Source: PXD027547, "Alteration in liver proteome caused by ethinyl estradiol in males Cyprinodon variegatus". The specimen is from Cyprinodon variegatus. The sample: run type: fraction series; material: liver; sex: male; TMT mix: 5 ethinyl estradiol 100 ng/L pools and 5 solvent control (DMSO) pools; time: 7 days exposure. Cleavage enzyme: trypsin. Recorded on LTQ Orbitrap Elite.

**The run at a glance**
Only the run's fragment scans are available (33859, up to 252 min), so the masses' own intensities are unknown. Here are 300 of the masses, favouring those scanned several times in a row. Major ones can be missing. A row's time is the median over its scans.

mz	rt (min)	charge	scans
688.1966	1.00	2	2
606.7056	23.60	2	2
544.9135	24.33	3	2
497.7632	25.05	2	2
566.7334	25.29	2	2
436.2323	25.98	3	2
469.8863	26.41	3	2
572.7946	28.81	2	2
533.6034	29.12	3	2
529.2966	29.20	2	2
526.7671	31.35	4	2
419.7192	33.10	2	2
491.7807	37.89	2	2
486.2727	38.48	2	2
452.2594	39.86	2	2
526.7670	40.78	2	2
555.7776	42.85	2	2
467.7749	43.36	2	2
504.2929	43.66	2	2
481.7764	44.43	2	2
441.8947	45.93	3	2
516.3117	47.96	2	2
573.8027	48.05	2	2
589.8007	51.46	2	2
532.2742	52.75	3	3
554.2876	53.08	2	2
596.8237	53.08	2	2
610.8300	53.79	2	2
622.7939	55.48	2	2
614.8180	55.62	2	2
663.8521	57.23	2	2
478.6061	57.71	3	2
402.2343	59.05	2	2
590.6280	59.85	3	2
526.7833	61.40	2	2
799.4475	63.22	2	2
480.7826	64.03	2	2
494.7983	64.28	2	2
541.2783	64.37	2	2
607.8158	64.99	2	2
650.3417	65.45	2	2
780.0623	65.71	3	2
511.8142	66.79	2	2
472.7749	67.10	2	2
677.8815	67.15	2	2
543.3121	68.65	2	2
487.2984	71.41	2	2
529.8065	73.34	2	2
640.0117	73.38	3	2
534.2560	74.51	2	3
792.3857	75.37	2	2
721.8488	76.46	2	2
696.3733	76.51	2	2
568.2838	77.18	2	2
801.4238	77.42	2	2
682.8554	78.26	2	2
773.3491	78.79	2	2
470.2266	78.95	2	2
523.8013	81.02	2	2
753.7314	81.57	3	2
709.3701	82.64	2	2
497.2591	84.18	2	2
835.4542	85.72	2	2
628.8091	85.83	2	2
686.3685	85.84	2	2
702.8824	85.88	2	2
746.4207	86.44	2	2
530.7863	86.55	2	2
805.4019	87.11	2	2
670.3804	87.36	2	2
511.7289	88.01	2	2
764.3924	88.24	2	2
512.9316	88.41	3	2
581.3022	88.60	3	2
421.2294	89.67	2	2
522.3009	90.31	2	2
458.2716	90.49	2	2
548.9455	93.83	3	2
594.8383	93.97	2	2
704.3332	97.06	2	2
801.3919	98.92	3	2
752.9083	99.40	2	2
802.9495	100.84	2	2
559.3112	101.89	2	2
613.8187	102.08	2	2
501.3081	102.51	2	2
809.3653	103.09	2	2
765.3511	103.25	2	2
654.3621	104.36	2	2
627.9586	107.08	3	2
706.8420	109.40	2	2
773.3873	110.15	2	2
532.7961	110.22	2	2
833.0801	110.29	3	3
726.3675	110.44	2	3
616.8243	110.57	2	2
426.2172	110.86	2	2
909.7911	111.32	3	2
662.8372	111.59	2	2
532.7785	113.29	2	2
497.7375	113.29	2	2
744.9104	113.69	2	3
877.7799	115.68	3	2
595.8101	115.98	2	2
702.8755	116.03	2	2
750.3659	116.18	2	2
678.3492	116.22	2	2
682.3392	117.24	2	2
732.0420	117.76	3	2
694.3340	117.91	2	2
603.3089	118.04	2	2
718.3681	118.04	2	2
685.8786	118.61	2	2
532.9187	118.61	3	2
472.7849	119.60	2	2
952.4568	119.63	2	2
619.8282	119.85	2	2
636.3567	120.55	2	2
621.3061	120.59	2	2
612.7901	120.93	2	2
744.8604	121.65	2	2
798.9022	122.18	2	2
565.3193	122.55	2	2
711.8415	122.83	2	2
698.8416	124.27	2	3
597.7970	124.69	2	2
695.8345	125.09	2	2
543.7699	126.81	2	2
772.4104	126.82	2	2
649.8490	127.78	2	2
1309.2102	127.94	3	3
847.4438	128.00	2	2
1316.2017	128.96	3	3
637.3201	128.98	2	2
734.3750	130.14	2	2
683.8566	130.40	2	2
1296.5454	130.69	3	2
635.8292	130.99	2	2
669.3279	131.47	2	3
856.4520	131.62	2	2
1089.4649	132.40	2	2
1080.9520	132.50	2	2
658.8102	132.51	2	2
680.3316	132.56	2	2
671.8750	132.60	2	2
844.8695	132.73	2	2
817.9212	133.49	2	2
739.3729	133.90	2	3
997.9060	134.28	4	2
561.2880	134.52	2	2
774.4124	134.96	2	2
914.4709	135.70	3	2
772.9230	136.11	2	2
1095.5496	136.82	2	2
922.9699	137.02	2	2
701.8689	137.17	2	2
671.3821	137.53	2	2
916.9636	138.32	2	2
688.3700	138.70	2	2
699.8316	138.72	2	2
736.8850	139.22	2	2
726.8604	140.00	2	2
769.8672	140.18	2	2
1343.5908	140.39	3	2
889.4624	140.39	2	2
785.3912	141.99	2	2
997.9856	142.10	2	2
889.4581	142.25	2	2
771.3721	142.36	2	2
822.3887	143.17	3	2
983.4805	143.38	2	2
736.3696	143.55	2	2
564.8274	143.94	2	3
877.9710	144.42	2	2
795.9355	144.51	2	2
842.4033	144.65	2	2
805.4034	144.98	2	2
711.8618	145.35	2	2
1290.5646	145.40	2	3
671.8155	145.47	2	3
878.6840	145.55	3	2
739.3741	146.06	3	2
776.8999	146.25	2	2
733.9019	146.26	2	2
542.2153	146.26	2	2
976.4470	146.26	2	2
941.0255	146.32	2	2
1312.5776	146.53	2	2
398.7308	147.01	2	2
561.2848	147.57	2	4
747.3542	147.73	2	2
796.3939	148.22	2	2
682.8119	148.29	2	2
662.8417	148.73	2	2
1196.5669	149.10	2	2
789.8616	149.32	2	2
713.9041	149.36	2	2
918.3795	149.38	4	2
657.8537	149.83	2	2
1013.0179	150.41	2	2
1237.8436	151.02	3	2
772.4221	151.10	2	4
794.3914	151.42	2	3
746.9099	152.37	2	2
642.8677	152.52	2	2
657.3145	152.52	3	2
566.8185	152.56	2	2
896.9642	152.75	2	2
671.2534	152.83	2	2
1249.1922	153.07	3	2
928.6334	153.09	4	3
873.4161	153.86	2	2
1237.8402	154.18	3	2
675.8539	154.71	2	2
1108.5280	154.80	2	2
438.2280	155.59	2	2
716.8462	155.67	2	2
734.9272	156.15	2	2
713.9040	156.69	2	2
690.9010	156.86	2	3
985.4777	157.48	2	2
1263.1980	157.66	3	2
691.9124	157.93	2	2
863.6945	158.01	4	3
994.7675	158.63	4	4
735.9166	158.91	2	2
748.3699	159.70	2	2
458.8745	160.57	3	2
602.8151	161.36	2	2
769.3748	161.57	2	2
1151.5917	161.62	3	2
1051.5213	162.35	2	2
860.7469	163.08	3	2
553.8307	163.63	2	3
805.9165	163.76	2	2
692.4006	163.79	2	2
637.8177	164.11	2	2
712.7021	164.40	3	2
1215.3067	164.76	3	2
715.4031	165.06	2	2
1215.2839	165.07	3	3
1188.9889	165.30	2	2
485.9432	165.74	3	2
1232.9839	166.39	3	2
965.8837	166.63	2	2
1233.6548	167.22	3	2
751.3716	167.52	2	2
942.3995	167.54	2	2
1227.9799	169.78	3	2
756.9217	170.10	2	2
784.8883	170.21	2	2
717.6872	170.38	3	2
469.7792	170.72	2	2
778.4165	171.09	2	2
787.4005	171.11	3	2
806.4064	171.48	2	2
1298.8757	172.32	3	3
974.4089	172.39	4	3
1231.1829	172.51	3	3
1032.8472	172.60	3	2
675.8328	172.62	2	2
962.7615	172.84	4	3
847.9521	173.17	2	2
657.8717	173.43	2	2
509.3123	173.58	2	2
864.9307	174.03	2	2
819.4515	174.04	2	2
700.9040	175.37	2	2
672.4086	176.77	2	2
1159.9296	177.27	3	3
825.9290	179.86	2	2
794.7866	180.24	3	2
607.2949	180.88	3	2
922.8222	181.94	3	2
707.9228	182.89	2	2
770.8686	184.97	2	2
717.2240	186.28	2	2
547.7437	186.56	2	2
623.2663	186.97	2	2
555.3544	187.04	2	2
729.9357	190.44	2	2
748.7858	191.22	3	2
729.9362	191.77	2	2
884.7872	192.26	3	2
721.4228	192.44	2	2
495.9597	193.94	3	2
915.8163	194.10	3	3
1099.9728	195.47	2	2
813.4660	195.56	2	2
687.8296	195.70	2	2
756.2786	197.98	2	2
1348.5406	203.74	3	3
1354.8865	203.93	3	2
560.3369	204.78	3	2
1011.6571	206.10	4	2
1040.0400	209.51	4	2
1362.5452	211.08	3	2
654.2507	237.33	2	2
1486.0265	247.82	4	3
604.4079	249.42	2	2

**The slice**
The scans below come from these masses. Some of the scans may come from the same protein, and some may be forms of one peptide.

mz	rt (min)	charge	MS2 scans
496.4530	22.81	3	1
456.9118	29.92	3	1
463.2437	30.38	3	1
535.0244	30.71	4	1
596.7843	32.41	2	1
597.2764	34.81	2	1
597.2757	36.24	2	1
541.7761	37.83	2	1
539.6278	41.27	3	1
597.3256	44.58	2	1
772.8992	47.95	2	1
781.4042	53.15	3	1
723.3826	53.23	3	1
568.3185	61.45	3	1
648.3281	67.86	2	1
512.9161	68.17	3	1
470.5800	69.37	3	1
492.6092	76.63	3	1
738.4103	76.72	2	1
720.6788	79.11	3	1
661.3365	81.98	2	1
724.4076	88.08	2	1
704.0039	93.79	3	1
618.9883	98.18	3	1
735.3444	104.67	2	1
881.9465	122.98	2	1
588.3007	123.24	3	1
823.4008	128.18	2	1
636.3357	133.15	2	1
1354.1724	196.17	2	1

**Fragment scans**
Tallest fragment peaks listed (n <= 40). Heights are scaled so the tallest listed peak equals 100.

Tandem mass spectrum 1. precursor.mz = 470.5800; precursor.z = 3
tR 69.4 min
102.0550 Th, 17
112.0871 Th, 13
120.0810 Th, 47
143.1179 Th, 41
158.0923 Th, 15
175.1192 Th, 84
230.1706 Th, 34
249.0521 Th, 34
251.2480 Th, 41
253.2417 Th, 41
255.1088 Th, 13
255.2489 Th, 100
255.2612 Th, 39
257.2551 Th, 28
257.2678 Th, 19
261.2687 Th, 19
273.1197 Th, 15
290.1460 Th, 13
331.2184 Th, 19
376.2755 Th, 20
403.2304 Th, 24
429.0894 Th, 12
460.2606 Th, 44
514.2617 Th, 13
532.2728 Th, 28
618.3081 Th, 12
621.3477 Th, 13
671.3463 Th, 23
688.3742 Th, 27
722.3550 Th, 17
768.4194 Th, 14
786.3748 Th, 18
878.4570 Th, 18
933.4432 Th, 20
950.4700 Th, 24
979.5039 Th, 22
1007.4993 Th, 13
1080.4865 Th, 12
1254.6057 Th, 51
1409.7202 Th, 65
Possible peptides:
1. [TMT6plex]-TEFDREIDR, almost certain, 99%
Protein: hexokinase (A0A3Q2CRP7)
Annotation:
- y_1, 175.1192
- precursor, 1409.7202
- imm(F), 120.0810
- b_2, 460.2606
- intact tag, 230.1706
- y_4, 532.2728
- y_5, 688.3742
- y_7, 950.4700
- y_3, 403.2304
- y_5-NH3, 671.3463
- a_6, 979.5039
- y_7-NH3, 933.4432
- b_1, 331.2184
- y_6-NH3, 786.3748
- b_5, 878.4570
- b_4, 722.3550
- imm(E), 102.0550
- y_1-NH3, 158.0923
- y_2-NH3, 273.1197
- y_4-H2O, 514.2617
- b_6, 1007.4993
- imm(R-NH3), 112.0871
- y_2, 290.1460
- b_8^2+, 618.3081

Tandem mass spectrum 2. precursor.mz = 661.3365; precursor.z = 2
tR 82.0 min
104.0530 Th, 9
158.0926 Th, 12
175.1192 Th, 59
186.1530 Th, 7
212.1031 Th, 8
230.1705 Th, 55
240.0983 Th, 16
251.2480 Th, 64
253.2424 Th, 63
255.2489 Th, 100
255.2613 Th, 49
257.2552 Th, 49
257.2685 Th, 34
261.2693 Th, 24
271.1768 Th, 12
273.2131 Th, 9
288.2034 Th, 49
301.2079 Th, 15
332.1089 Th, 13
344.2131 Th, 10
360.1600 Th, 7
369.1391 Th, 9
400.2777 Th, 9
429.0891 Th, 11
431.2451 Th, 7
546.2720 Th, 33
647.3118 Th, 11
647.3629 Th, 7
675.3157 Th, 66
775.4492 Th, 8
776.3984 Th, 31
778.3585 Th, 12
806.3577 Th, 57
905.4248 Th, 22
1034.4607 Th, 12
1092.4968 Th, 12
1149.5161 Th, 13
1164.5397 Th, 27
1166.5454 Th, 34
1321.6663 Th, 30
Possible peptides:
1. [TMT6plex]-NSDEMVELR, almost certain, 99%
Protein: Uncharacterized protein (A0A3Q2EIE5)
Annotation:
- b_4, 675.3157
- y_1, 175.1192
- b_5, 806.3577
- intact tag, 230.1705
- y_2, 288.2034
- b_3, 546.2720
- y_6, 776.3984
- precursor, 1321.6663
- b_6, 905.4248
- internal SDE, 332.1089
- y_2-NH3, 271.1768
- y_1-NH3, 158.0926
- b_7, 1034.4607
- a_5, 778.3585
- b_1, 344.2131
- imm(M), 104.0530
- internal EMV, 360.1600
- b_2, 431.2451

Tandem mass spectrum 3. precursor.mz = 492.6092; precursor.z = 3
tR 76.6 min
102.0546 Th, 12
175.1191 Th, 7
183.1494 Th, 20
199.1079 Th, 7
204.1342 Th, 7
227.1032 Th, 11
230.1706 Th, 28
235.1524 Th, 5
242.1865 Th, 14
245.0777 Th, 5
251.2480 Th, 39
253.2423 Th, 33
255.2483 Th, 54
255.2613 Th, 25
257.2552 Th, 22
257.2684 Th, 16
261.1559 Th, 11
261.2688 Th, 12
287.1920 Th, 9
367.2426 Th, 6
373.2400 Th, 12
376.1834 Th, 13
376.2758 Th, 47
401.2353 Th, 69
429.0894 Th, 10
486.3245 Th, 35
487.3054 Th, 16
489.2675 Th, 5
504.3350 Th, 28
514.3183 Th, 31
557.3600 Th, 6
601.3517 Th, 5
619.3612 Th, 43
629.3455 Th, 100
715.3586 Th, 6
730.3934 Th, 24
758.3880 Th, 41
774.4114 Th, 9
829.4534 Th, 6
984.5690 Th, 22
Possible peptides:
1. [TMT6plex]-GNIDEVDQK[TMT6plex], almost certain, 99%
Protein: 26S proteasome non-ATPase regulatory subunit 13 (A0A3Q2CC38)
Annotation:
- b_4, 629.3455
- b_2, 401.2353
- y_1, 376.2758
- y_3, 619.3612
- b_5, 758.3880
- a_3, 486.3245
- b_3, 514.3183
- intact tag, 230.1706
- y_2, 504.3350
- a_5, 730.3934
- y_2-NH3, 487.3054
- a_2, 373.2400
- imm(E), 102.0546
- b_1, 287.1920
- internal DE, 245.0777
- y_3-H2O, 601.3517

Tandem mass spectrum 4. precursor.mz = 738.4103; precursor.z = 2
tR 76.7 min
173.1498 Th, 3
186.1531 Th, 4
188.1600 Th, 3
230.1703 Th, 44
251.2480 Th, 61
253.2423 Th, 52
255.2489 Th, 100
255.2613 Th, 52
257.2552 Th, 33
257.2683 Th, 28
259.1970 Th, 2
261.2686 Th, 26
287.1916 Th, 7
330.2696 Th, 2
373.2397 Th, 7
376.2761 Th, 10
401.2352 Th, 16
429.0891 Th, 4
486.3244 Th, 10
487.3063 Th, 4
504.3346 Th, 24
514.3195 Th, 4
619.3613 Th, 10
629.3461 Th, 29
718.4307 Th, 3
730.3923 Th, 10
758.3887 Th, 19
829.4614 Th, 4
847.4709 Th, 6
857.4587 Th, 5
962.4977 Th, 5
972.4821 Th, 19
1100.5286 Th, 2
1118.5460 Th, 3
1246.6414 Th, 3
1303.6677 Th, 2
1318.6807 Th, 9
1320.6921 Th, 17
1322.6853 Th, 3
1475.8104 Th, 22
The same neutral mass as scan 3, in a different charge state and at about the same time. Recurring here: that scan's b_1, b_2, b_3, b_4, b_5, y_1, y_2 and y_3.
Possible peptides:
1. [TMT6plex]-GNIDEVDQK[TMT6plex], almost certain, 99%
Protein: 26S proteasome non-ATPase regulatory subunit 13 (A0A3Q2CC38)
Annotation:
- intact tag, 230.1703
- b_4, 629.3461
- y_2, 504.3346
- precursor, 1475.8104
- b_7, 972.4821
- b_5, 758.3887
- b_2, 401.2352
- a_3, 486.3244
- y_3, 619.3613
- y_1, 376.2761
- a_5, 730.3923
- a_2, 373.2397
- b_1, 287.1916
- y_5, 847.4709
- y_6, 962.4977
- b_6, 857.4587
- b_3, 514.3195
- y_2-NH3, 487.3063
- y_5-H2O, 829.4614
- y_4, 718.4307
- a_1, 259.1970

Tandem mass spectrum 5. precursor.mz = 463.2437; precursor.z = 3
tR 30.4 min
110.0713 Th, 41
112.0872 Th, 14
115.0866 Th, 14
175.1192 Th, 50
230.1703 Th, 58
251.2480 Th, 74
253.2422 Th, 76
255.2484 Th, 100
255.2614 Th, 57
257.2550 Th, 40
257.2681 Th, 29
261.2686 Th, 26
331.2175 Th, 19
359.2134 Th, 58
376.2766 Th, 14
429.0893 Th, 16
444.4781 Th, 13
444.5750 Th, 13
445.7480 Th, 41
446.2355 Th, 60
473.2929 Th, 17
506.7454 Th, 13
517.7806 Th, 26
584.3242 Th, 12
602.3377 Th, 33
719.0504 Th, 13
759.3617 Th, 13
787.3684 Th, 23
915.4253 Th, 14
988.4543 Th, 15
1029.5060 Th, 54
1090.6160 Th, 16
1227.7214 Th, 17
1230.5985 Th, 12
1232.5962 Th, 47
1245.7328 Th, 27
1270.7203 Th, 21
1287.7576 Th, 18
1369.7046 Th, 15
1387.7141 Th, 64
Possible peptides:
1. [TMT6plex]-EPQSDRPSSR, almost certain, 99%
Protein: Protein transport protein sec16 (A0A3Q2DIP0)
Annotation:
- precursor, 1387.7141
- y_4, 446.2355
- intact tag, 230.1703
- b_1, 359.2134
- y_9, 1029.5060
- y_1, 175.1192
- y_5, 602.3377
- y_7-NH3, 787.3684
- a_1, 331.2175
- imm(R-NH3), 112.0872
- y_8-NH3, 915.4253
- y_9-NH3^2+, 506.7454
- b_3, 584.3242

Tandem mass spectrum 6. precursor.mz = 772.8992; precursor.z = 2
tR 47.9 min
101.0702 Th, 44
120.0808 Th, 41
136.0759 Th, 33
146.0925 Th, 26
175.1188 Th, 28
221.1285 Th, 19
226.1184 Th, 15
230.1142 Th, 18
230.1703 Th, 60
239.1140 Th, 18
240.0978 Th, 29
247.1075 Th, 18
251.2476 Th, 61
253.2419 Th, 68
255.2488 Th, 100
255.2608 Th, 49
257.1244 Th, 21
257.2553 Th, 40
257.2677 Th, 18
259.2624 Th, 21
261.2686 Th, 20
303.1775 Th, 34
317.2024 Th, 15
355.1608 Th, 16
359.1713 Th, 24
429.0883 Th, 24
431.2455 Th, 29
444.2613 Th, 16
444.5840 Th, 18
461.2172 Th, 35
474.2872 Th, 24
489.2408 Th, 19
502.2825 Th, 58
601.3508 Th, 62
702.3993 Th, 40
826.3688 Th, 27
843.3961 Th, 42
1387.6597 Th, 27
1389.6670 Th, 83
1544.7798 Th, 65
Possible peptides:
1. [TMT6plex]-SNAVTPGAEGEQR, almost certain, 99%
Protein: Pleckstrin homology domain containing A5 (A0A3Q2DXV4)
Annotation:
- precursor, 1544.7798
- b_4, 601.3508
- intact tag, 230.1703
- b_3, 502.2825
- imm(Q), 101.0702
- y_8, 843.3961
- b_5, 702.3993
- y_2, 303.1775
- b_2, 431.2455
- y_1, 175.1188
- y_8-NH3, 826.3688
- a_3, 474.2872
- y_4, 489.2408
- internal PGAE, 355.1608
- b_1, 317.2024
- internal PGA, 226.1184

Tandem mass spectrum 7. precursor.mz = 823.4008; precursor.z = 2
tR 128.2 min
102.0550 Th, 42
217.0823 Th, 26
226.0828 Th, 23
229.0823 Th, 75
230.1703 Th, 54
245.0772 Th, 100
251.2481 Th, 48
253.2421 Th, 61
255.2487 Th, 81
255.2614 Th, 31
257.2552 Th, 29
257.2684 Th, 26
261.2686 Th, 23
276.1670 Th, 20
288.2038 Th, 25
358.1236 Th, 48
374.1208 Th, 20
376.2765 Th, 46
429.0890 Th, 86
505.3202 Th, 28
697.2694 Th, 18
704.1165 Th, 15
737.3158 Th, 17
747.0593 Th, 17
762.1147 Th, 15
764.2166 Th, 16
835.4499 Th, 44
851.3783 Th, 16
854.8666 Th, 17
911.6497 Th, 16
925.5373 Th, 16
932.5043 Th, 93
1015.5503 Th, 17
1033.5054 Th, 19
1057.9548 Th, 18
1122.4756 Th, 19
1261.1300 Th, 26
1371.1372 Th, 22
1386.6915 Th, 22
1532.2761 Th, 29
Possible peptides:
1. [Acetyl]-ADEENLPSGWEK[TMT6plex], almost certain, 99%
Protein: Peptidyl-prolyl cis-trans isomerase (A0A3Q2GIR7)
Annotation:
- y_6, 932.5043
- b_2, 229.0823
- intact tag, 230.1703
- b_3, 358.1236
- y_1, 376.2765
- y_5, 835.4499
- imm(E), 102.0550
- y_2, 505.3202
- internal DEE, 374.1208
- b_6-NH3, 697.2694

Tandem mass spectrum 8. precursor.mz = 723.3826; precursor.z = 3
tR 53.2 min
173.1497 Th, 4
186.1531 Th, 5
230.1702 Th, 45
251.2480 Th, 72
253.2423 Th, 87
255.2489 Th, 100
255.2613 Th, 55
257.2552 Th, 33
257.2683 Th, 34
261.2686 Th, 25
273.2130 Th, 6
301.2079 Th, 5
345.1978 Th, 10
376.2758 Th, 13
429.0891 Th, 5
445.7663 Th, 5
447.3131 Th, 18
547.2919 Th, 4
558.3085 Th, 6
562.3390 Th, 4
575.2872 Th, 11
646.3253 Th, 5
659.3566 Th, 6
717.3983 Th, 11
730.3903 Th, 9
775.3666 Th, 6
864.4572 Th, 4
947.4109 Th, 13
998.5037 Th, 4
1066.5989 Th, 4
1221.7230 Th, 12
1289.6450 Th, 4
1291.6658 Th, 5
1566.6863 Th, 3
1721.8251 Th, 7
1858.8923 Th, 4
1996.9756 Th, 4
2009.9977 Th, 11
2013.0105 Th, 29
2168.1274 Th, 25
Possible peptides:
1. [TMT6plex]-DTEAEGDK[TMT6plex]SNTDAK[TMT6plex], highly likely, 90%
Protein: Uncharacterized protein (A0A3Q2GJ83)
Annotation:
- intact tag, 230.1702
- precursor, 2168.1274
- y_2, 447.3131
- y_1, 376.2758
- b_7, 947.4109
- y_7, 1221.7230
- b_3, 575.2872
- b_1, 345.1978
- b_12, 1721.8251
- b_5, 775.3666
- b_4, 646.3253
- a_3, 547.2919
- y_6, 864.4572
- y_3, 562.3390

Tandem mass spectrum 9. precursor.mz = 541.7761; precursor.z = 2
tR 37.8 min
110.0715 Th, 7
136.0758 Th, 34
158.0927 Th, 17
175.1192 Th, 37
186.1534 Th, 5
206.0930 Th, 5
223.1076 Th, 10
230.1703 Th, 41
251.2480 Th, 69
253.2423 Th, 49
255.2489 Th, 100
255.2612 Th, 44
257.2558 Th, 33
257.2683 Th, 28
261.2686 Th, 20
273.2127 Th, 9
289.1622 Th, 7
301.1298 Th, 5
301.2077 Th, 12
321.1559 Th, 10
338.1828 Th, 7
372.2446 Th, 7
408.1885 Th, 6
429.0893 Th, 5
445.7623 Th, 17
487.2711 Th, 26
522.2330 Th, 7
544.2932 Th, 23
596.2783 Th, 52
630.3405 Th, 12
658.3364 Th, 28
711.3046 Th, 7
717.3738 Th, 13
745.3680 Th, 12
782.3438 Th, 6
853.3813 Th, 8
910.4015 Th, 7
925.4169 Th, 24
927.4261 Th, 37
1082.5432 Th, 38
Possible peptides:
1. [TMT6plex]-AADGNSYR, almost certain, 99%
Protein: NADH dehydrogenase [ubiquinone] 1 alpha subcomplex subunit 10, mitochondrial (A0A3Q2E5M2)
Annotation:
- y_5, 596.2783
- intact tag, 230.1703
- precursor, 1082.5432
- y_1, 175.1192
- imm(Y), 136.0758
- b_5, 658.3364
- b_3, 487.2711
- b_4, 544.2932
- y_1-NH3, 158.0927
- a_6, 717.3738
- b_1, 301.2077
- a_5, 630.3405
- b_6, 745.3680
- y_2-NH3, 321.1559
- a_1, 273.2127
- b_2, 372.2446
- y_6, 711.3046
- y_4-NH3, 522.2330
- y_2, 338.1828
- y_7, 782.3438
- y_3-NH3, 408.1885

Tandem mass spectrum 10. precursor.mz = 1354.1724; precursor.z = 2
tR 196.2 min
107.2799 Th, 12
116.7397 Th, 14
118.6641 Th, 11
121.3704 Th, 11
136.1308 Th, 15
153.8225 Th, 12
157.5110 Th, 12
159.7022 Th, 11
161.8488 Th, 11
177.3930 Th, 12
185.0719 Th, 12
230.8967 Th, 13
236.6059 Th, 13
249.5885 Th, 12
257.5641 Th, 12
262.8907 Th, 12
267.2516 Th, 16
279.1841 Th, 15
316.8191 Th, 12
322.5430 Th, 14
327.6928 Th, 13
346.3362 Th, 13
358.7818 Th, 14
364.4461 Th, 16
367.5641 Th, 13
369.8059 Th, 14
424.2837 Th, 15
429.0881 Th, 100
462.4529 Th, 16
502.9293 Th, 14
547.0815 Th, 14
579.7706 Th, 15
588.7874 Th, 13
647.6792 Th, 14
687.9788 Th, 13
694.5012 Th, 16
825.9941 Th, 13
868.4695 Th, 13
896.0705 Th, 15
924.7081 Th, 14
Possible peptides: no confident match

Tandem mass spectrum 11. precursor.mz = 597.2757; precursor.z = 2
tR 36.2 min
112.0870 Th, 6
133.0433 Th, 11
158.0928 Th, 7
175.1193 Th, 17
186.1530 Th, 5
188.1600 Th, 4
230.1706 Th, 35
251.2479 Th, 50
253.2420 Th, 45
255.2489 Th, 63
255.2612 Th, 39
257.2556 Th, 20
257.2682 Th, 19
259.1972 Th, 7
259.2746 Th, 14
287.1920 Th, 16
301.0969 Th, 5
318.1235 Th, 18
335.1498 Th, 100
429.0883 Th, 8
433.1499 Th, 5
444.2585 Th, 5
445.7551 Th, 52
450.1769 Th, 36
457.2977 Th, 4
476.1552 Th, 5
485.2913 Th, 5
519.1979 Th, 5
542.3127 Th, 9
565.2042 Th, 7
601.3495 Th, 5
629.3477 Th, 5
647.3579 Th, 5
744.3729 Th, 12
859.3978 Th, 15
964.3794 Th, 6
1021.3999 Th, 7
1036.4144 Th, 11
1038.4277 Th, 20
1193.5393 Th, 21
Possible peptides:
1. [TMT6plex]-GPTGSN[Deamidated]DC[Carbamidomethyl]R, almost certain, 99%
Protein: Splicing factor, arginine/serine-rich 1 (SRSF1, A0A3Q2FIT6)
Annotation:
- y_2, 335.1498
- y_3, 450.1769
- intact tag, 230.1706
- precursor, 1193.5393
- y_2-NH3, 318.1235
- y_1, 175.1193
- b_1, 287.1920
- b_7, 859.3978
- b_6, 744.3729
- imm(C(cam)), 133.0433
- b_4, 542.3127
- y_1-NH3, 158.0928
- a_1, 259.1972
- y_4, 565.2042
- imm(R-NH3), 112.0870
- y_3-NH3, 433.1499
- b_3, 485.2913
- a_5, 601.3495
- b_5, 629.3477
- a_3, 457.2977

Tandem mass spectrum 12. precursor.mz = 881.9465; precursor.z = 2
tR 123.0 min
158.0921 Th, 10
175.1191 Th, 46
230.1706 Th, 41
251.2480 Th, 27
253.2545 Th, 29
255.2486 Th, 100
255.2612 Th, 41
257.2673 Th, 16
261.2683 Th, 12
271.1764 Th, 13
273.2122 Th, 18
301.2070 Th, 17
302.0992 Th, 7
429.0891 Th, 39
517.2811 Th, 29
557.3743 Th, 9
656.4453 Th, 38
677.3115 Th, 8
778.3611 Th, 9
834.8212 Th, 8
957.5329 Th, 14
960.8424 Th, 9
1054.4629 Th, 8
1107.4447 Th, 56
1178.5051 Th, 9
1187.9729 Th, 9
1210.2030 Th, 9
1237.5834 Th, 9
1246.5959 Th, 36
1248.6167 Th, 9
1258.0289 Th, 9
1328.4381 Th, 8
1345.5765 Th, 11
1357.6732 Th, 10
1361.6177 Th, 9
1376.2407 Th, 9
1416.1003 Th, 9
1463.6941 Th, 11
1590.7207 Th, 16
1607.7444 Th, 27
Possible peptides:
1. [TMT6plex]-ATDC[Carbamidomethyl]EGEDVVGLLR, almost certain, 99%
Protein: hexokinase (A0A3Q2CRP7)
Annotation:
- b_8, 1107.4447
- y_1, 175.1191
- intact tag, 230.1706
- y_6, 656.4453
- y_11, 1246.5959
- b_3, 517.2811
- a_1, 273.2122
- b_1, 301.2070
- y_9, 957.5329
- y_2-NH3, 271.1764
- y_1-NH3, 158.0921
- y_5, 557.3743
- b_4, 677.3115
- internal GED, 302.0992

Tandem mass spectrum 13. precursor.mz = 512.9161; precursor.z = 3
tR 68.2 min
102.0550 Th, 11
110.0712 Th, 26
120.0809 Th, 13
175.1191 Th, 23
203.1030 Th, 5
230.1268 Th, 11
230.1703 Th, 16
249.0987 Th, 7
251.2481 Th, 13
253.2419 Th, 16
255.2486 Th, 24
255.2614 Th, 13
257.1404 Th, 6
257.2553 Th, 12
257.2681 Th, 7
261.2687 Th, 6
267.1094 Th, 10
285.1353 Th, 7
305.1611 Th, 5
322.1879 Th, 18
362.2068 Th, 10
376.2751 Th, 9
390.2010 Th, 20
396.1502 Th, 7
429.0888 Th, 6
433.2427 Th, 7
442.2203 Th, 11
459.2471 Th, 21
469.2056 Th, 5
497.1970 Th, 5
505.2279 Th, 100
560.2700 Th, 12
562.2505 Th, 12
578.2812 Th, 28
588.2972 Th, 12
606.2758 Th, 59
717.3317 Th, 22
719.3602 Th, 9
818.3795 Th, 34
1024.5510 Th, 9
Possible peptides:
1. [TMT6plex]-C[Carbamidomethyl]DTITEEHFR, almost certain, 99%
Protein: Si:ch211-175m2.5 (A0A3Q2DFW1)
Annotation:
- b_2, 505.2279
- b_3, 606.2758
- y_6, 818.3795
- a_3, 578.2812
- imm(H), 110.0712
- y_1, 175.1191
- y_5, 717.3317
- y_3, 459.2471
- b_1, 390.2010
- y_2, 322.1879
- intact tag, 230.1703
- imm(F), 120.0809
- y_3^2+, 230.1268
- imm(E), 102.0550
- y_3-NH3, 442.2203
- internal EH, 267.1094
- a_1, 362.2068
- b_4, 719.3602
- internal HF, 285.1353
- internal EEH, 396.1502
- internal EH-H2O, 249.0987
- internal HF-CO, 257.1404
- y_2-NH3, 305.1611
- internal TEEH, 497.1970

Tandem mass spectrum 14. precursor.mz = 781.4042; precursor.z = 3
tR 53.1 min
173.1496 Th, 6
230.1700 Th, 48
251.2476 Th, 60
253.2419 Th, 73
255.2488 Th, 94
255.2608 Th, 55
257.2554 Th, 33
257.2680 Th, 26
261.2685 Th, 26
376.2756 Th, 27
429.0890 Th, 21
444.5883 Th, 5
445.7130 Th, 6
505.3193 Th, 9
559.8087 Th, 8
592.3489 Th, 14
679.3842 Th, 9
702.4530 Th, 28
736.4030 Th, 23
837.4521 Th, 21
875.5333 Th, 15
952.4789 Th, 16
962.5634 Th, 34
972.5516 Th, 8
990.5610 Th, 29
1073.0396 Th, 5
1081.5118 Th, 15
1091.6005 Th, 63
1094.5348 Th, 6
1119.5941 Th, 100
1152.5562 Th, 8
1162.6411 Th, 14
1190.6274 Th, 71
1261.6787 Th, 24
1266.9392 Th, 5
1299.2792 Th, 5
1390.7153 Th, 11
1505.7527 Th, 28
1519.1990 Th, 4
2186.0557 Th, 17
Possible peptides:
1. [TMT6plex]-K[TMT6plex]DNSSEAAEDTGSSEK[TMT6plex], almost certain, 99%
Protein: Uncharacterized protein (A0A3Q2GJ83)
Annotation:
- b_6, 1119.5941
- b_7, 1190.6274
- intact tag, 230.1700
- a_5, 962.5634
- b_5, 990.5610
- b_10, 1505.7527
- b_2, 702.4530
- y_1, 376.2756
- b_8, 1261.6787
- y_5, 736.4030
- y_6, 837.4521
- y_7, 952.4789
- y_8, 1081.5118
- a_7, 1162.6411
- y_3, 592.3489
- b_9, 1390.7153
- y_2, 505.3193
- y_4, 679.3842
- b_5-H2O, 972.5516
- y_9, 1152.5562

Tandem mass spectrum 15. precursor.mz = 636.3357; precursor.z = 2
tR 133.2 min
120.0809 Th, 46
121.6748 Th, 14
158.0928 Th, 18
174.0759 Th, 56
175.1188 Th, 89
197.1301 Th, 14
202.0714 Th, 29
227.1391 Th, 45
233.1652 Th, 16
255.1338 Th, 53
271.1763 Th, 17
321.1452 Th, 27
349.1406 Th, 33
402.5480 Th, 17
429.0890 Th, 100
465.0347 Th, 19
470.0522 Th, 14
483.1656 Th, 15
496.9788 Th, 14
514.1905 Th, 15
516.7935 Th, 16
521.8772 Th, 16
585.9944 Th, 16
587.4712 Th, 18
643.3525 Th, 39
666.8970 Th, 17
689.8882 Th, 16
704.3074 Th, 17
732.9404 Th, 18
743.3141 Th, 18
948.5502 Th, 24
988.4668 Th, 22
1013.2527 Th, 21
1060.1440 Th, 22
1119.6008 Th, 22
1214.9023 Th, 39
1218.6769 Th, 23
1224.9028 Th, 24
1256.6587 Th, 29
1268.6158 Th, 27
Possible peptides: not identified

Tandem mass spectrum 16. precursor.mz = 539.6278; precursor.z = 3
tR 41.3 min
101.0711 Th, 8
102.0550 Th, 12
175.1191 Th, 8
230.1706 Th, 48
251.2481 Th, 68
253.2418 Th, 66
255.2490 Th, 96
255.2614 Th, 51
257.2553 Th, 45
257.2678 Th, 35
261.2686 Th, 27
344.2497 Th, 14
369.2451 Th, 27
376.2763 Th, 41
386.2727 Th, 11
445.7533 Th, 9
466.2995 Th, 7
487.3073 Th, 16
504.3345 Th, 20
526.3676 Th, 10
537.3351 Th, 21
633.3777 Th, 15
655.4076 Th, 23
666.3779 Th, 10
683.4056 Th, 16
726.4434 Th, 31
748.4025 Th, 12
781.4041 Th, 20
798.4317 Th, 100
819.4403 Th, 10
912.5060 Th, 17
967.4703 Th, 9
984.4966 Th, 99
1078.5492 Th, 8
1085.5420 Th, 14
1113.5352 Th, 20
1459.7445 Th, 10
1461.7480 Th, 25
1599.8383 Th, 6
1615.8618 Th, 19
Possible peptides:
1. [TMT6plex]-RPAEDADEQK[TMT6plex], almost certain, 99%
Protein: Uncharacterized protein (A0A3Q2EIE5)
Annotation:
- b_5, 798.4317
- b_7, 984.4966
- intact tag, 230.1706
- y_1, 376.2763
- a_4, 655.4076
- b_3-NH3, 537.3351
- y_2, 504.3345
- b_5-NH3, 781.4041
- b_8, 1113.5352
- b_4, 683.4056
- y_2-NH3, 487.3073
- y_3, 633.3777
- a_8, 1085.5420
- imm(E), 102.0550
- y_4, 748.4025
- b_1, 386.2727
- a_3, 526.3676
- y_5, 819.4403
- b_4-NH3, 666.3779
- b_7-NH3, 967.4703
- imm(Q), 101.0711
- b_2-NH3, 466.2995

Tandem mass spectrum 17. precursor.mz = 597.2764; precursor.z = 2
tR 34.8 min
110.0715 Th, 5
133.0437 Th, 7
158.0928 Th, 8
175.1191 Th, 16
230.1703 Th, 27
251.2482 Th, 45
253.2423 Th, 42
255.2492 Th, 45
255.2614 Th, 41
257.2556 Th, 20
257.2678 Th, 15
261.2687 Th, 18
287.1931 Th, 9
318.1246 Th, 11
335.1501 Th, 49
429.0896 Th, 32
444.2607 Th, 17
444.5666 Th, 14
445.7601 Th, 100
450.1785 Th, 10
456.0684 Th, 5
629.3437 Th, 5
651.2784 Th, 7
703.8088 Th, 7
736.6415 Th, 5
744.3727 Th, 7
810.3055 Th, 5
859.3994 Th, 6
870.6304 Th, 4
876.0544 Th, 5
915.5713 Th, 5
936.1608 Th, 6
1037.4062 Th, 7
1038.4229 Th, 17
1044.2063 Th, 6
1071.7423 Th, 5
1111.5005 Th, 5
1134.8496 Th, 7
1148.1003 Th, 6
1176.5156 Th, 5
Same precursor as scan 11. The peaks in common include scan 11's b_1, b_5, b_6, b_7, y_1, y_2 and y_3.
Possible peptides:
1. [TMT6plex]-GPTGSN[Deamidated]DC[Carbamidomethyl]R, almost certain, 98%
Protein: Splicing factor, arginine/serine-rich 1 (SRSF1, A0A3Q2FIT6)
Annotation:
- y_2, 335.1501
- intact tag, 230.1703
- y_1, 175.1191
- y_2-NH3, 318.1246
- y_3, 450.1785
- b_1, 287.1931
- y_1-NH3, 158.0928
- b_6, 744.3727
- imm(C(cam)), 133.0437
- b_7, 859.3994
- y_7, 810.3055
- b_5, 629.3437

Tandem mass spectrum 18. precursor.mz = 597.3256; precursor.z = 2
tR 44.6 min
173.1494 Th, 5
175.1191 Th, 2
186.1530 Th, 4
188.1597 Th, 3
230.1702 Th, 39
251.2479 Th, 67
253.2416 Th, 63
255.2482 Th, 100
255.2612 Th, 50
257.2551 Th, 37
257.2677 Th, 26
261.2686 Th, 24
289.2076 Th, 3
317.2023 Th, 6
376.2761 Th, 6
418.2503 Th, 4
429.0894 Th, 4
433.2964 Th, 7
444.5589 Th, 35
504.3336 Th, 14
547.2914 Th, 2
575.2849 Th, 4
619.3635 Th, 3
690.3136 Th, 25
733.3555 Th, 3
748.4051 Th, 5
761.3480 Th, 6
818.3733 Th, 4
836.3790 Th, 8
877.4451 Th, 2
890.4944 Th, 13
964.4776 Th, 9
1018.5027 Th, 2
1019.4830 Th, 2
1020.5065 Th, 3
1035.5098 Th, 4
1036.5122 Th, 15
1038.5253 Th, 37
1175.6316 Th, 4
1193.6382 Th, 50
Possible peptides:
1. [TMT6plex]-SEEDAGK[TMT6plex], highly likely, 90%
Protein: Soluble calcium-activated nucleotidase 1 (A0A3Q2E1T9)
Annotation:
- precursor, 1193.6382
- intact tag, 230.1702
- b_4, 690.3136
- y_3, 504.3336
- y_2, 433.2964
- b_1, 317.2023
- b_5, 761.3480
- y_1, 376.2761
- y_5, 748.4051
- a_2, 418.2503
- b_3, 575.2849
- b_6, 818.3733
- a_5, 733.3555
- a_1, 289.2076
- y_4, 619.3635
- y_6, 877.4451
- a_3, 547.2914

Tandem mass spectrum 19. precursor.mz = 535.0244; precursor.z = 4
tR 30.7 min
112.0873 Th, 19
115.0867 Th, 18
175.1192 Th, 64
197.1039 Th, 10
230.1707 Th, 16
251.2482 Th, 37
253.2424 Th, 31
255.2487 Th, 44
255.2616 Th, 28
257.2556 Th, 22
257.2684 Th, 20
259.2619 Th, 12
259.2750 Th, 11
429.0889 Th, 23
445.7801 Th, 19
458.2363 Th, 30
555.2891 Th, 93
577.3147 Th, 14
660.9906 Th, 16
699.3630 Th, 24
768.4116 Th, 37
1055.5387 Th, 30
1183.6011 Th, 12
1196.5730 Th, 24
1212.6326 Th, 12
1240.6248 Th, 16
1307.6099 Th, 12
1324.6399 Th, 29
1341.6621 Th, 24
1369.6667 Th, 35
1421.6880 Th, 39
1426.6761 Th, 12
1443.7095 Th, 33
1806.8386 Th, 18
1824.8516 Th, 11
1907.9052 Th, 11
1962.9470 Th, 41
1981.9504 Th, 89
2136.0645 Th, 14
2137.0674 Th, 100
Possible peptides:
1. [TMT6plex]-GEGSRPQGGQGEGRPPADR, almost certain, 99%
Protein: SERPINE1 mRNA binding protein 1a (A0A3Q2FRG1)
Annotation:
- precursor, 2137.0674
- y_5, 555.2891
- y_1, 175.1192
- b_18, 1962.9470
- y_14, 1421.6880
- y_7, 768.4116
- b_12, 1369.6667
- b_9, 1055.5387
- y_4, 458.2363
- y_13, 1324.6399
- y_12, 1196.5730
- b_5-NH3, 699.3630
- imm(R-NH3), 112.0873
- b_11, 1240.6248
- intact tag, 230.1707
- y_13-NH3, 1307.6099
- a_11, 1212.6326
- b_13, 1426.6761
- b_10, 1183.6011

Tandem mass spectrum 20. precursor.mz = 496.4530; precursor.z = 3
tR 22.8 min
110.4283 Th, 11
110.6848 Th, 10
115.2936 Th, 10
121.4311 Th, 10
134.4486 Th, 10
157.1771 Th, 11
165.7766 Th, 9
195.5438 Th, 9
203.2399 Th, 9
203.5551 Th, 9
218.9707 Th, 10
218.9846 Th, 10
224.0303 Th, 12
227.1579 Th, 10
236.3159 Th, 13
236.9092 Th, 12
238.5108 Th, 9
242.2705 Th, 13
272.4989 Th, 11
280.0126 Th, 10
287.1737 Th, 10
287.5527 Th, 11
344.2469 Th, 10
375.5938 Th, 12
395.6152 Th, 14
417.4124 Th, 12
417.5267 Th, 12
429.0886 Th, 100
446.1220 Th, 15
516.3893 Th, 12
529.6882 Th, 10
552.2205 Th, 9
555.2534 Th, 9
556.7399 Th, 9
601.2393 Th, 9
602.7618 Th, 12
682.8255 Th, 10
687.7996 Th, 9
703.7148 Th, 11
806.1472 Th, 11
Possible peptides: unknown

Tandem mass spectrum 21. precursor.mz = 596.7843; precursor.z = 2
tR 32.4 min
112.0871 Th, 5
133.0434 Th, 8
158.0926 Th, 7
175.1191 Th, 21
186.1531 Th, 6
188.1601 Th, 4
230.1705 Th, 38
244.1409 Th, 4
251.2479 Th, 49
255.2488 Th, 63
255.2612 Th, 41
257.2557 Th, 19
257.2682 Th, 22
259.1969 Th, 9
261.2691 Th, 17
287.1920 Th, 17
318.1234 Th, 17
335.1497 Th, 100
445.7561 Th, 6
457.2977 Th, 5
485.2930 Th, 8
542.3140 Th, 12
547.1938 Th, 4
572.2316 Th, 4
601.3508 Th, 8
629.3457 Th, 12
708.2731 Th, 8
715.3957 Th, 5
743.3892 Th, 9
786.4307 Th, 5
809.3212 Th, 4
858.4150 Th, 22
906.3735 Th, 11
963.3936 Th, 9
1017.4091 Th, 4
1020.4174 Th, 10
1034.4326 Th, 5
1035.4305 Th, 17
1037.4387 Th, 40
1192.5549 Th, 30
Against scan 11, this peptide measures about 0.98 Da lighter. Recurring here: scan 11's b_1, b_3, b_4, b_5, y_1 and y_2. Moved by the same mass: scan 11's b_6 to 743.3892, b_7 to 858.4150.
Possible peptides:
1. [TMT6plex]-GPTGSNDC[Carbamidomethyl]R, almost certain, 99%
Protein: Splicing factor, arginine/serine-rich 1 (SRSF1, A0A3Q2FIT6)
Annotation:
- y_2, 335.1497
- intact tag, 230.1705
- precursor, 1192.5549
- b_7, 858.4150
- y_1, 175.1191
- b_1, 287.1920
- y_2-NH3, 318.1234
- b_4, 542.3140
- b_5, 629.3457
- y_8, 906.3735
- b_6, 743.3892
- a_1, 259.1969
- b_3, 485.2930
- a_5, 601.3508
- imm(C(cam)), 133.0434
- y_6, 708.2731
- y_1-NH3, 158.0926
- a_6, 715.3957
- imm(R-NH3), 112.0871
- a_3, 457.2977
- y_4-NH3, 547.1938
- y_7, 809.3212
- internal PTGSND, 572.2316

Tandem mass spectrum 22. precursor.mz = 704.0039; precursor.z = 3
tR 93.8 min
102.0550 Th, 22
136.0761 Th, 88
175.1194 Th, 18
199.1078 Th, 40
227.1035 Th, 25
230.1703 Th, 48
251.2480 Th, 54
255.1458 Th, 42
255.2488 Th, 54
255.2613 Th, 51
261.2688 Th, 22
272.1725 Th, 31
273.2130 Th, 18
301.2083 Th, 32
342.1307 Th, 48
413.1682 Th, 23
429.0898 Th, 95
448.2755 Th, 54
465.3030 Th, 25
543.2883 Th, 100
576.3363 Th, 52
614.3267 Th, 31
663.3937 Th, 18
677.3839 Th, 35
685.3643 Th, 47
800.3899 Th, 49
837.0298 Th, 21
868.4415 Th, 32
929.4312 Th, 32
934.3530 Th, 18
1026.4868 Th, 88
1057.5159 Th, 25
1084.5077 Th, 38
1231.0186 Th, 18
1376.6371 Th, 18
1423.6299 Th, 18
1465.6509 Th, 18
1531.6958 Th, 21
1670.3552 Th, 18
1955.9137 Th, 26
Possible peptides:
1. [TMT6plex]-AFQEYSEPEDAAPSSPR, almost certain, 99%
Protein: Dynein light intermediate chain (A0A3Q2E831)
Annotation:
- y_5, 543.2883
- y_10, 1026.4868
- imm(Y), 136.0761
- b_2, 448.2755
- b_3, 576.3363
- y_8, 800.3899
- internal PED, 342.1307
- intact tag, 230.1703
- y_7, 685.3643
- y_2-NH3, 255.1458
- internal EP-CO, 199.1078
- b_7, 1084.5077
- b_1, 301.2083
- y_9, 929.4312
- b_5, 868.4415
- y_6, 614.3267
- y_2, 272.1725
- internal EP, 227.1035
- internal PEDA, 413.1682
- imm(E), 102.0550
- y_1, 175.1194
- a_1, 273.2130

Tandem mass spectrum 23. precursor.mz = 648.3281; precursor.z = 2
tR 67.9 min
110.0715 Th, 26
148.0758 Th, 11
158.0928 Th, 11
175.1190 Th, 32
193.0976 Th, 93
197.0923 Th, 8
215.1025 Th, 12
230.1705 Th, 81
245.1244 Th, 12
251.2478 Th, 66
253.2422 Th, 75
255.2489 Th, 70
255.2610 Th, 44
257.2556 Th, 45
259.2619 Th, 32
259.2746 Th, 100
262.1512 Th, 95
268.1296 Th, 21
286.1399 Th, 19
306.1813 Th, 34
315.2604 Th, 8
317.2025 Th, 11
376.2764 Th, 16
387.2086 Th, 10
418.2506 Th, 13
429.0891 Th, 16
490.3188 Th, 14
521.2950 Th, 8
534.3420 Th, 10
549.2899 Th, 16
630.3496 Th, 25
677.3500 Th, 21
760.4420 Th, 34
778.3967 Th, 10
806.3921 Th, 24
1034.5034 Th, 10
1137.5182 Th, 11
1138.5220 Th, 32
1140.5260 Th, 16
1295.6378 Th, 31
Possible peptides:
1. [TMT6plex]-STMQELN[Deamidated]SR, almost certain, 99%
Protein: Keratin, type I cytoskeletal 9 (KRT9, P35527, Homo sapiens) (or a close relative), a common contaminant
Annotation:
- y_2, 262.1512
- intact tag, 230.1705
- y_1, 175.1190
- b_5, 806.3921
- b_4, 677.3500
- b_3, 549.2899
- b_2, 418.2506
- y_2-NH3, 245.1244
- y_1-NH3, 158.0928
- b_1, 317.2025
- b_7, 1034.5034
- a_5, 778.3967
- a_3, 521.2950

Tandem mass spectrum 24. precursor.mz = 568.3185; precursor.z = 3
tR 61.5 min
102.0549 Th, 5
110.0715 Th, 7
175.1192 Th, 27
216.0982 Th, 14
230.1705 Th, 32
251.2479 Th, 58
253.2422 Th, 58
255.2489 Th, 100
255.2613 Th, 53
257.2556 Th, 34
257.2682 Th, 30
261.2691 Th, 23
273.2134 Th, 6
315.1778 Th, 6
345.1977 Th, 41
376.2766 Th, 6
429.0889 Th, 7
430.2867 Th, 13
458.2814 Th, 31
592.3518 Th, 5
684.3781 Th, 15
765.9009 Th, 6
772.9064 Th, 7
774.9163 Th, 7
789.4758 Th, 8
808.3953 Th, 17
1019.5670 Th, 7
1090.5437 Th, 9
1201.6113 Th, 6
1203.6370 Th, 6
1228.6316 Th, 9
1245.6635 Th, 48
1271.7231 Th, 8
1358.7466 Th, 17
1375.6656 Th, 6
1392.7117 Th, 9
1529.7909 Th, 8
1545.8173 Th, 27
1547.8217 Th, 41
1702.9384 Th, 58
Possible peptides:
1. [TMT6plex]-DLPETEK[TMT6plex]QER, almost certain, 99%
Protein: 26S proteasome non-ATPase regulatory subunit 13 (A0A3Q2CC38)
Annotation:
- precursor, 1702.9384
- y_8, 1245.6635
- b_1, 345.1977
- intact tag, 230.1705
- b_2, 458.2814
- y_1, 175.1192
- y_9, 1358.7466
- b_4, 684.3781
- a_2, 430.2867
- y_8-NH3, 1228.6316
- y_4, 789.4758
- b_7, 1271.7231
- y_6, 1019.5670
- imm(E), 102.0549

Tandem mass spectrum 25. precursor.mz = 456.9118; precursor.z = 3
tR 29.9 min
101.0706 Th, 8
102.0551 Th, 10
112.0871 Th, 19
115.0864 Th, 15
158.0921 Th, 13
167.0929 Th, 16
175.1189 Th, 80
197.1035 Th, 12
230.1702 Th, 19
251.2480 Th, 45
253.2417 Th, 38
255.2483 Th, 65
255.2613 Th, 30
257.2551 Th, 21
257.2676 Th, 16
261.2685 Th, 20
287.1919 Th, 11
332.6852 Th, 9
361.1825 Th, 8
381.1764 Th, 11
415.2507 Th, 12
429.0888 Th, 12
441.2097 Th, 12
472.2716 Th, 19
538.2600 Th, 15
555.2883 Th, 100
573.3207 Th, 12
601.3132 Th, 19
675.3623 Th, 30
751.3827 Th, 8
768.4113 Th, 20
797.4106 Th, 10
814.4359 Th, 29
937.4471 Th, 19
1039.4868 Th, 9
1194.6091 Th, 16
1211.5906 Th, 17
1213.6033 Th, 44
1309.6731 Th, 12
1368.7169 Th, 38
Relative to scan 19, this peptide measures about 768.35 Da lighter. The peaks in common include scan 19's y_1, y_5 and y_7. Moved by the same mass: scan 19's b_9 to 287.1919 (b_1 here), b_10 to 415.2507 (b_2 here), b_11 to 472.2716 (b_3 here), b_12 to 601.3132 (b_4 here), b_18 to 1194.6091 (b_10 here).
Possible peptides:
1. [TMT6plex]-GQGEGRPPADR, almost certain, 99%
Protein: SERPINE1 mRNA binding protein 1a (A0A3Q2FRG1)
Annotation:
- y_5, 555.2883
- y_1, 175.1189
- precursor, 1368.7169
- b_6, 814.4359
- y_7, 768.4113
- intact tag, 230.1702
- y_9-NH3, 937.4471
- b_4, 601.3132
- b_3, 472.2716
- imm(R-NH3), 112.0871
- b_10, 1194.6091
- y_5-NH3, 538.2600
- y_1-NH3, 158.0921
- a_4, 573.3207
- y_4-NH3, 441.2097
- b_2, 415.2507
- internal PPAD, 381.1764
- b_1, 287.1919
- imm(E), 102.0551
- b_6-NH3, 797.4106
- y_7-NH3, 751.3827
- imm(Q), 101.0706
- y_3, 361.1825

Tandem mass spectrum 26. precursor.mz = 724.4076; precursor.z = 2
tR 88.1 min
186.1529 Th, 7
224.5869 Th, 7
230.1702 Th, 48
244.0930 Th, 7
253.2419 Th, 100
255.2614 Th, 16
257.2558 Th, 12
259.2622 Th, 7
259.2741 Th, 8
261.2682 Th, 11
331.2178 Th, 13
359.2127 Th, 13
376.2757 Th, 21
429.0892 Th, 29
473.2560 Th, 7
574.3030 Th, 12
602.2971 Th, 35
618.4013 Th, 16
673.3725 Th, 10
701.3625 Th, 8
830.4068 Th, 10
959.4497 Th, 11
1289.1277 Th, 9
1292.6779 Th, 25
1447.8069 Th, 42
Possible peptides:
1. [TMT6plex]-ENEVEELK[TMT6plex], highly likely, 95%
Protein: SERPINE1 mRNA binding protein 1a (A0A3Q2FRG1)
Annotation:
- intact tag, 230.1702
- precursor, 1447.8069
- b_3, 602.2971
- y_1, 376.2757
- y_3, 618.4013
- b_1, 359.2127
- a_1, 331.2178
- a_3, 574.3030
- b_6, 959.4497
- b_5, 830.4068
- a_4, 673.3725
- b_4, 701.3625
- b_2, 473.2560

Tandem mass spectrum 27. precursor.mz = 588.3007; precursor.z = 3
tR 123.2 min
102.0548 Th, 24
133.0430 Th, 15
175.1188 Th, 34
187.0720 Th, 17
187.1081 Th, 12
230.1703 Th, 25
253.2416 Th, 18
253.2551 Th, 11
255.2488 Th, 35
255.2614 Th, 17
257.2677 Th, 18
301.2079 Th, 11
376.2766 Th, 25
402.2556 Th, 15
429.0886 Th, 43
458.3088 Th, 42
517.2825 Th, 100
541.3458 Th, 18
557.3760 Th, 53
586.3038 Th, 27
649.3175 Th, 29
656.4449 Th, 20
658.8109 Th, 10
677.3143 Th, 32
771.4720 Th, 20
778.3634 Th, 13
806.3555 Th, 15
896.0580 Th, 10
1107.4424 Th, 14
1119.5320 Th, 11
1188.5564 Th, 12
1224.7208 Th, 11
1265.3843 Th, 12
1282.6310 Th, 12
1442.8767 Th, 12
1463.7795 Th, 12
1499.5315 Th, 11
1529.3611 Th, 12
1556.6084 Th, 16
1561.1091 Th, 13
Same neutral mass as scan 12, in a different charge state and at about the same time. Shared peaks include scan 12's b_1, b_3, b_4, b_8, y_1, y_5 and y_6.
Possible peptides:
1. [TMT6plex]-ATDC[Carbamidomethyl]EGEDVVGLLR, almost certain, 99%
Protein: hexokinase (A0A3Q2CRP7)
Annotation:
- b_3, 517.2825
- y_5, 557.3760
- y_4, 458.3088
- y_1, 175.1188
- b_4, 677.3143
- a_4, 649.3175
- intact tag, 230.1703
- imm(E), 102.0548
- y_6, 656.4449
- y_7, 771.4720
- internal EG, 187.0720
- b_5, 806.3555
- b_2, 402.2556
- imm(C(cam)), 133.0430
- b_8, 1107.4424
- a_5, 778.3634
- b_1, 301.2079

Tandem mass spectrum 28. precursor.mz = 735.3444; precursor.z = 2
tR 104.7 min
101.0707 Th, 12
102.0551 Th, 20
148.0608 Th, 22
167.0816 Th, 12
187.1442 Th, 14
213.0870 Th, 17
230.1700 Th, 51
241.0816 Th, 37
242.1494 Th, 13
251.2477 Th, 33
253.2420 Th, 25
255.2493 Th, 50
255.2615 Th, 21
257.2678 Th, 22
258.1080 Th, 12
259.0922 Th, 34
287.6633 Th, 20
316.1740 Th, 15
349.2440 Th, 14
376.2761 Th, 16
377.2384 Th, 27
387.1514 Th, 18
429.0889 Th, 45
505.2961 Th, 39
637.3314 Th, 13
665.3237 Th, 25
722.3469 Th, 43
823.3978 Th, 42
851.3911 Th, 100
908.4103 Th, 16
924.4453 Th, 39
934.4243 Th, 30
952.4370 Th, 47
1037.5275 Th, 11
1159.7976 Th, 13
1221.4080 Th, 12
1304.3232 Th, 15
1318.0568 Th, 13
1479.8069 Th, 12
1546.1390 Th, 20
Possible peptides:
1. [TMT6plex]-FQC[Carbamidomethyl]GETLQEE, almost certain, 99%
Protein: Elongation factor Ts, mitochondrial (TSFM, A0A3Q2C708)
Annotation:
- b_5, 851.3911
- intact tag, 230.1700
- b_6, 952.4370
- b_4, 722.3469
- a_5, 823.3978
- a_6, 924.4453
- b_2, 505.2961
- y_2-H2O, 259.0922
- b_6-H2O, 934.4243
- b_1, 377.2384
- b_3, 665.3237
- y_1, 148.0608
- imm(E), 102.0551
- y_3-H2O, 387.1514
- a_1, 349.2440
- a_3, 637.3314
- imm(Q), 101.0707

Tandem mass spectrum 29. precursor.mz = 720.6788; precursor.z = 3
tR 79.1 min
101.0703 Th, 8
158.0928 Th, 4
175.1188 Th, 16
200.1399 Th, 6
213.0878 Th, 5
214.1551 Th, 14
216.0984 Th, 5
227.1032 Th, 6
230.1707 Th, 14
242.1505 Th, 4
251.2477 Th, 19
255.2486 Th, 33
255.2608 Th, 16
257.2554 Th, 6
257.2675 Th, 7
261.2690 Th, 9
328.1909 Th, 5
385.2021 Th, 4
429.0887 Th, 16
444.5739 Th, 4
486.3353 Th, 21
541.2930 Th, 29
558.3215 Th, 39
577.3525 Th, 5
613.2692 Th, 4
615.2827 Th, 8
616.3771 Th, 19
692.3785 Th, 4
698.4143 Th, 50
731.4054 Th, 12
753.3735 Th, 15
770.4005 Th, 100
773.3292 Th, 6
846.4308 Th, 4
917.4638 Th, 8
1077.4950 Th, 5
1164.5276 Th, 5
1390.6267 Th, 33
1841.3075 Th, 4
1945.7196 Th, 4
Possible peptides:
1. [TMT6plex]-GRDPDPESC[Carbamidomethyl]ADDSQLLR, almost certain, 99%
Protein: SUMO-activating enzyme subunit 1 (A0A3Q2CPI2)
Annotation:
- b_5, 770.4005
- b_3, 558.3215
- y_12, 1390.6267
- b_3-NH3, 541.2930
- y_5, 616.3771
- y_1, 175.1188
- b_5-NH3, 753.3735
- internal QL-CO, 214.1551
- intact tag, 230.1707
- y_6, 731.4054
- imm(Q), 101.0703
- y_8, 917.4638
- internal PE, 227.1032
- y_10, 1164.5276
- internal DP, 213.0878
- y_9, 1077.4950
- b_4^2+, 328.1909
- internal SQ, 216.0984
- b_9-H2O^2+, 613.2692
- internal QL, 242.1505
- y_7, 846.4308
- y_1-NH3, 158.0928

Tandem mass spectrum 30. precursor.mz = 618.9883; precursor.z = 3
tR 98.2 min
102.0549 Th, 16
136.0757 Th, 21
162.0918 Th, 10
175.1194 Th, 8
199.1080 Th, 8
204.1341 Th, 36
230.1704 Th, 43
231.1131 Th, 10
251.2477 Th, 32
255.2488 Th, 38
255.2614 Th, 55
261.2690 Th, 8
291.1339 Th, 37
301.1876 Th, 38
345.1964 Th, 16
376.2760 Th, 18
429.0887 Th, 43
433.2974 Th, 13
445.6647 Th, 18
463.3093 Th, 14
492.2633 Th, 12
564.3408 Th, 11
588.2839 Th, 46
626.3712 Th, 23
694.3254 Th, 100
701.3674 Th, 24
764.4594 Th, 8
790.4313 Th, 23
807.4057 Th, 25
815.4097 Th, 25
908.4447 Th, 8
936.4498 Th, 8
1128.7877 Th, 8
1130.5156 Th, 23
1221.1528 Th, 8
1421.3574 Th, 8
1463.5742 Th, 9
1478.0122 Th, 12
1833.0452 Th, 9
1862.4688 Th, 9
Possible peptides:
1. [TMT6plex]-NEDLNAEDVYSK[TMT6plex], almost certain, 98%
Protein: Lanosterol 14-alpha demethylase (A0A3Q2E4G2)
Annotation:
- b_3, 588.2839
- intact tag, 230.1704
- b_5, 815.4097
- b_4, 701.3674
- y_3, 626.3712
- b_8, 1130.5156
- imm(Y), 136.0757
- y_1, 376.2760
- imm(E), 102.0549
- y_2, 463.3093

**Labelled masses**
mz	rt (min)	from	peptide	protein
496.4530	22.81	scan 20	unknown	-
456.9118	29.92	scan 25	[TMT6plex]-GQGEGRPPADR	SERPINE1 mRNA binding protein 1a (A0A3Q2FRG1)
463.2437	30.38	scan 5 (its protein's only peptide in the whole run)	[TMT6plex]-EPQSDRPSSR	Protein transport protein sec16 (A0A3Q2DIP0) (rests on one peptide)
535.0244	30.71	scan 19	[TMT6plex]-GEGSRPQGGQGEGRPPADR	SERPINE1 mRNA binding protein 1a (A0A3Q2FRG1)
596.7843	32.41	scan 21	[TMT6plex]-GPTGSNDC[Carbamidomethyl]R	SRSF1
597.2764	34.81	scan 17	[TMT6plex]-GPTGSN[Deamidated]DC[Carbamidomethyl]R	SRSF1
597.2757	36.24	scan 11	[TMT6plex]-GPTGSN[Deamidated]DC[Carbamidomethyl]R	SRSF1
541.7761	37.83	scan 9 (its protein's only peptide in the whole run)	[TMT6plex]-AADGNSYR	NADH dehydrogenase [ubiquinone] 1 alpha subcomplex subunit 10, mitochondrial (A0A3Q2E5M2) (rests on one peptide)
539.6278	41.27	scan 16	[TMT6plex]-RPAEDADEQK[TMT6plex]	Uncharacterized protein (A0A3Q2EIE5)
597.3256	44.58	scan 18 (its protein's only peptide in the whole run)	[TMT6plex]-SEEDAGK[TMT6plex]	Soluble calcium-activated nucleotidase 1 (A0A3Q2E1T9) (rests on one peptide)
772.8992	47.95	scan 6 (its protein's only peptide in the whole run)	[TMT6plex]-SNAVTPGAEGEQR	Pleckstrin homology domain containing A5 (A0A3Q2DXV4) (rests on one peptide)
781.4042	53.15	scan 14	[TMT6plex]-K[TMT6plex]DNSSEAAEDTGSSEK[TMT6plex]	Uncharacterized protein (A0A3Q2GJ83)
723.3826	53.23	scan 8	[TMT6plex]-DTEAEGDK[TMT6plex]SNTDAK[TMT6plex]	Uncharacterized protein (A0A3Q2GJ83)
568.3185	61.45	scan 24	[TMT6plex]-DLPETEK[TMT6plex]QER	26S proteasome non-ATPase regulatory subunit 13 (A0A3Q2CC38)
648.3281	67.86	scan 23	[TMT6plex]-STMQELN[Deamidated]SR	KRT9 of Homo sapiens (or a close relative), a contaminant
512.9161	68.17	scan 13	[TMT6plex]-C[Carbamidomethyl]DTITEEHFR	Si:ch211-175m2.5 (A0A3Q2DFW1)
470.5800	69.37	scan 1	[TMT6plex]-TEFDREIDR	hexokinase (A0A3Q2CRP7)
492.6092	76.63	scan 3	[TMT6plex]-GNIDEVDQK[TMT6plex]	26S proteasome non-ATPase regulatory subunit 13 (A0A3Q2CC38)
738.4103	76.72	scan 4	[TMT6plex]-GNIDEVDQK[TMT6plex]	26S proteasome non-ATPase regulatory subunit 13 (A0A3Q2CC38)
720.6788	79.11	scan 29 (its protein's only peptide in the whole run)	[TMT6plex]-GRDPDPESC[Carbamidomethyl]ADDSQLLR	SUMO-activating enzyme subunit 1 (A0A3Q2CPI2) (rests on one peptide)
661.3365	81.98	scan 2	[TMT6plex]-NSDEMVELR	Uncharacterized protein (A0A3Q2EIE5)
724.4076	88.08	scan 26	[TMT6plex]-ENEVEELK[TMT6plex]	SERPINE1 mRNA binding protein 1a (A0A3Q2FRG1)
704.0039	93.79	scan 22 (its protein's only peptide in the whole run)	[TMT6plex]-AFQEYSEPEDAAPSSPR	Dynein light intermediate chain (A0A3Q2E831) (rests on one peptide)
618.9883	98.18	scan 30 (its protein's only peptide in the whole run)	[TMT6plex]-NEDLNAEDVYSK[TMT6plex]	Lanosterol 14-alpha demethylase (A0A3Q2E4G2) (rests on one peptide)
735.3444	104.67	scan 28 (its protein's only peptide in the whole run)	[TMT6plex]-FQC[Carbamidomethyl]GETLQEE	TSFM (rests on one peptide)
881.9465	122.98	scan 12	[TMT6plex]-ATDC[Carbamidomethyl]EGEDVVGLLR	hexokinase (A0A3Q2CRP7)
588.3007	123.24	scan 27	[TMT6plex]-ATDC[Carbamidomethyl]EGEDVVGLLR	hexokinase (A0A3Q2CRP7)
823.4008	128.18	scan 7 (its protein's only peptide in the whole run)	[Acetyl]-ADEENLPSGWEK[TMT6plex]	Peptidyl-prolyl cis-trans isomerase (A0A3Q2GIR7) (rests on one peptide)
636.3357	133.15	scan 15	unknown	-
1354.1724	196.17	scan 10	unknown	-

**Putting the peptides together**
- Scans 1, 12 and 27: 2 peptides of hexokinase (A0A3Q2CRP7). These scans cover residues 275-283 and 625-638 of its 918 residues.
- Scans 2 and 16: 2 peptides of Uncharacterized protein (A0A3Q2EIE5). These scans cover residues 22-31 and 38-46 of its 106 residues.
- Scans 3, 4 and 24: 2 peptides of 26S proteasome non-ATPase regulatory subunit 13 (A0A3Q2CC38). These scans cover residues 189-198 and 324-332 of its 378 residues.
- Scans 8 and 14: 2 peptides of Uncharacterized protein (A0A3Q2GJ83). These scans cover residues 1-16 and 58-71 of its 115 residues.
- Scans 19, 25 and 26: 3 peptides of SERPINE1 mRNA binding protein 1a (A0A3Q2FRG1). These scans cover residues 99-117 and 245-252 of its 392 residues.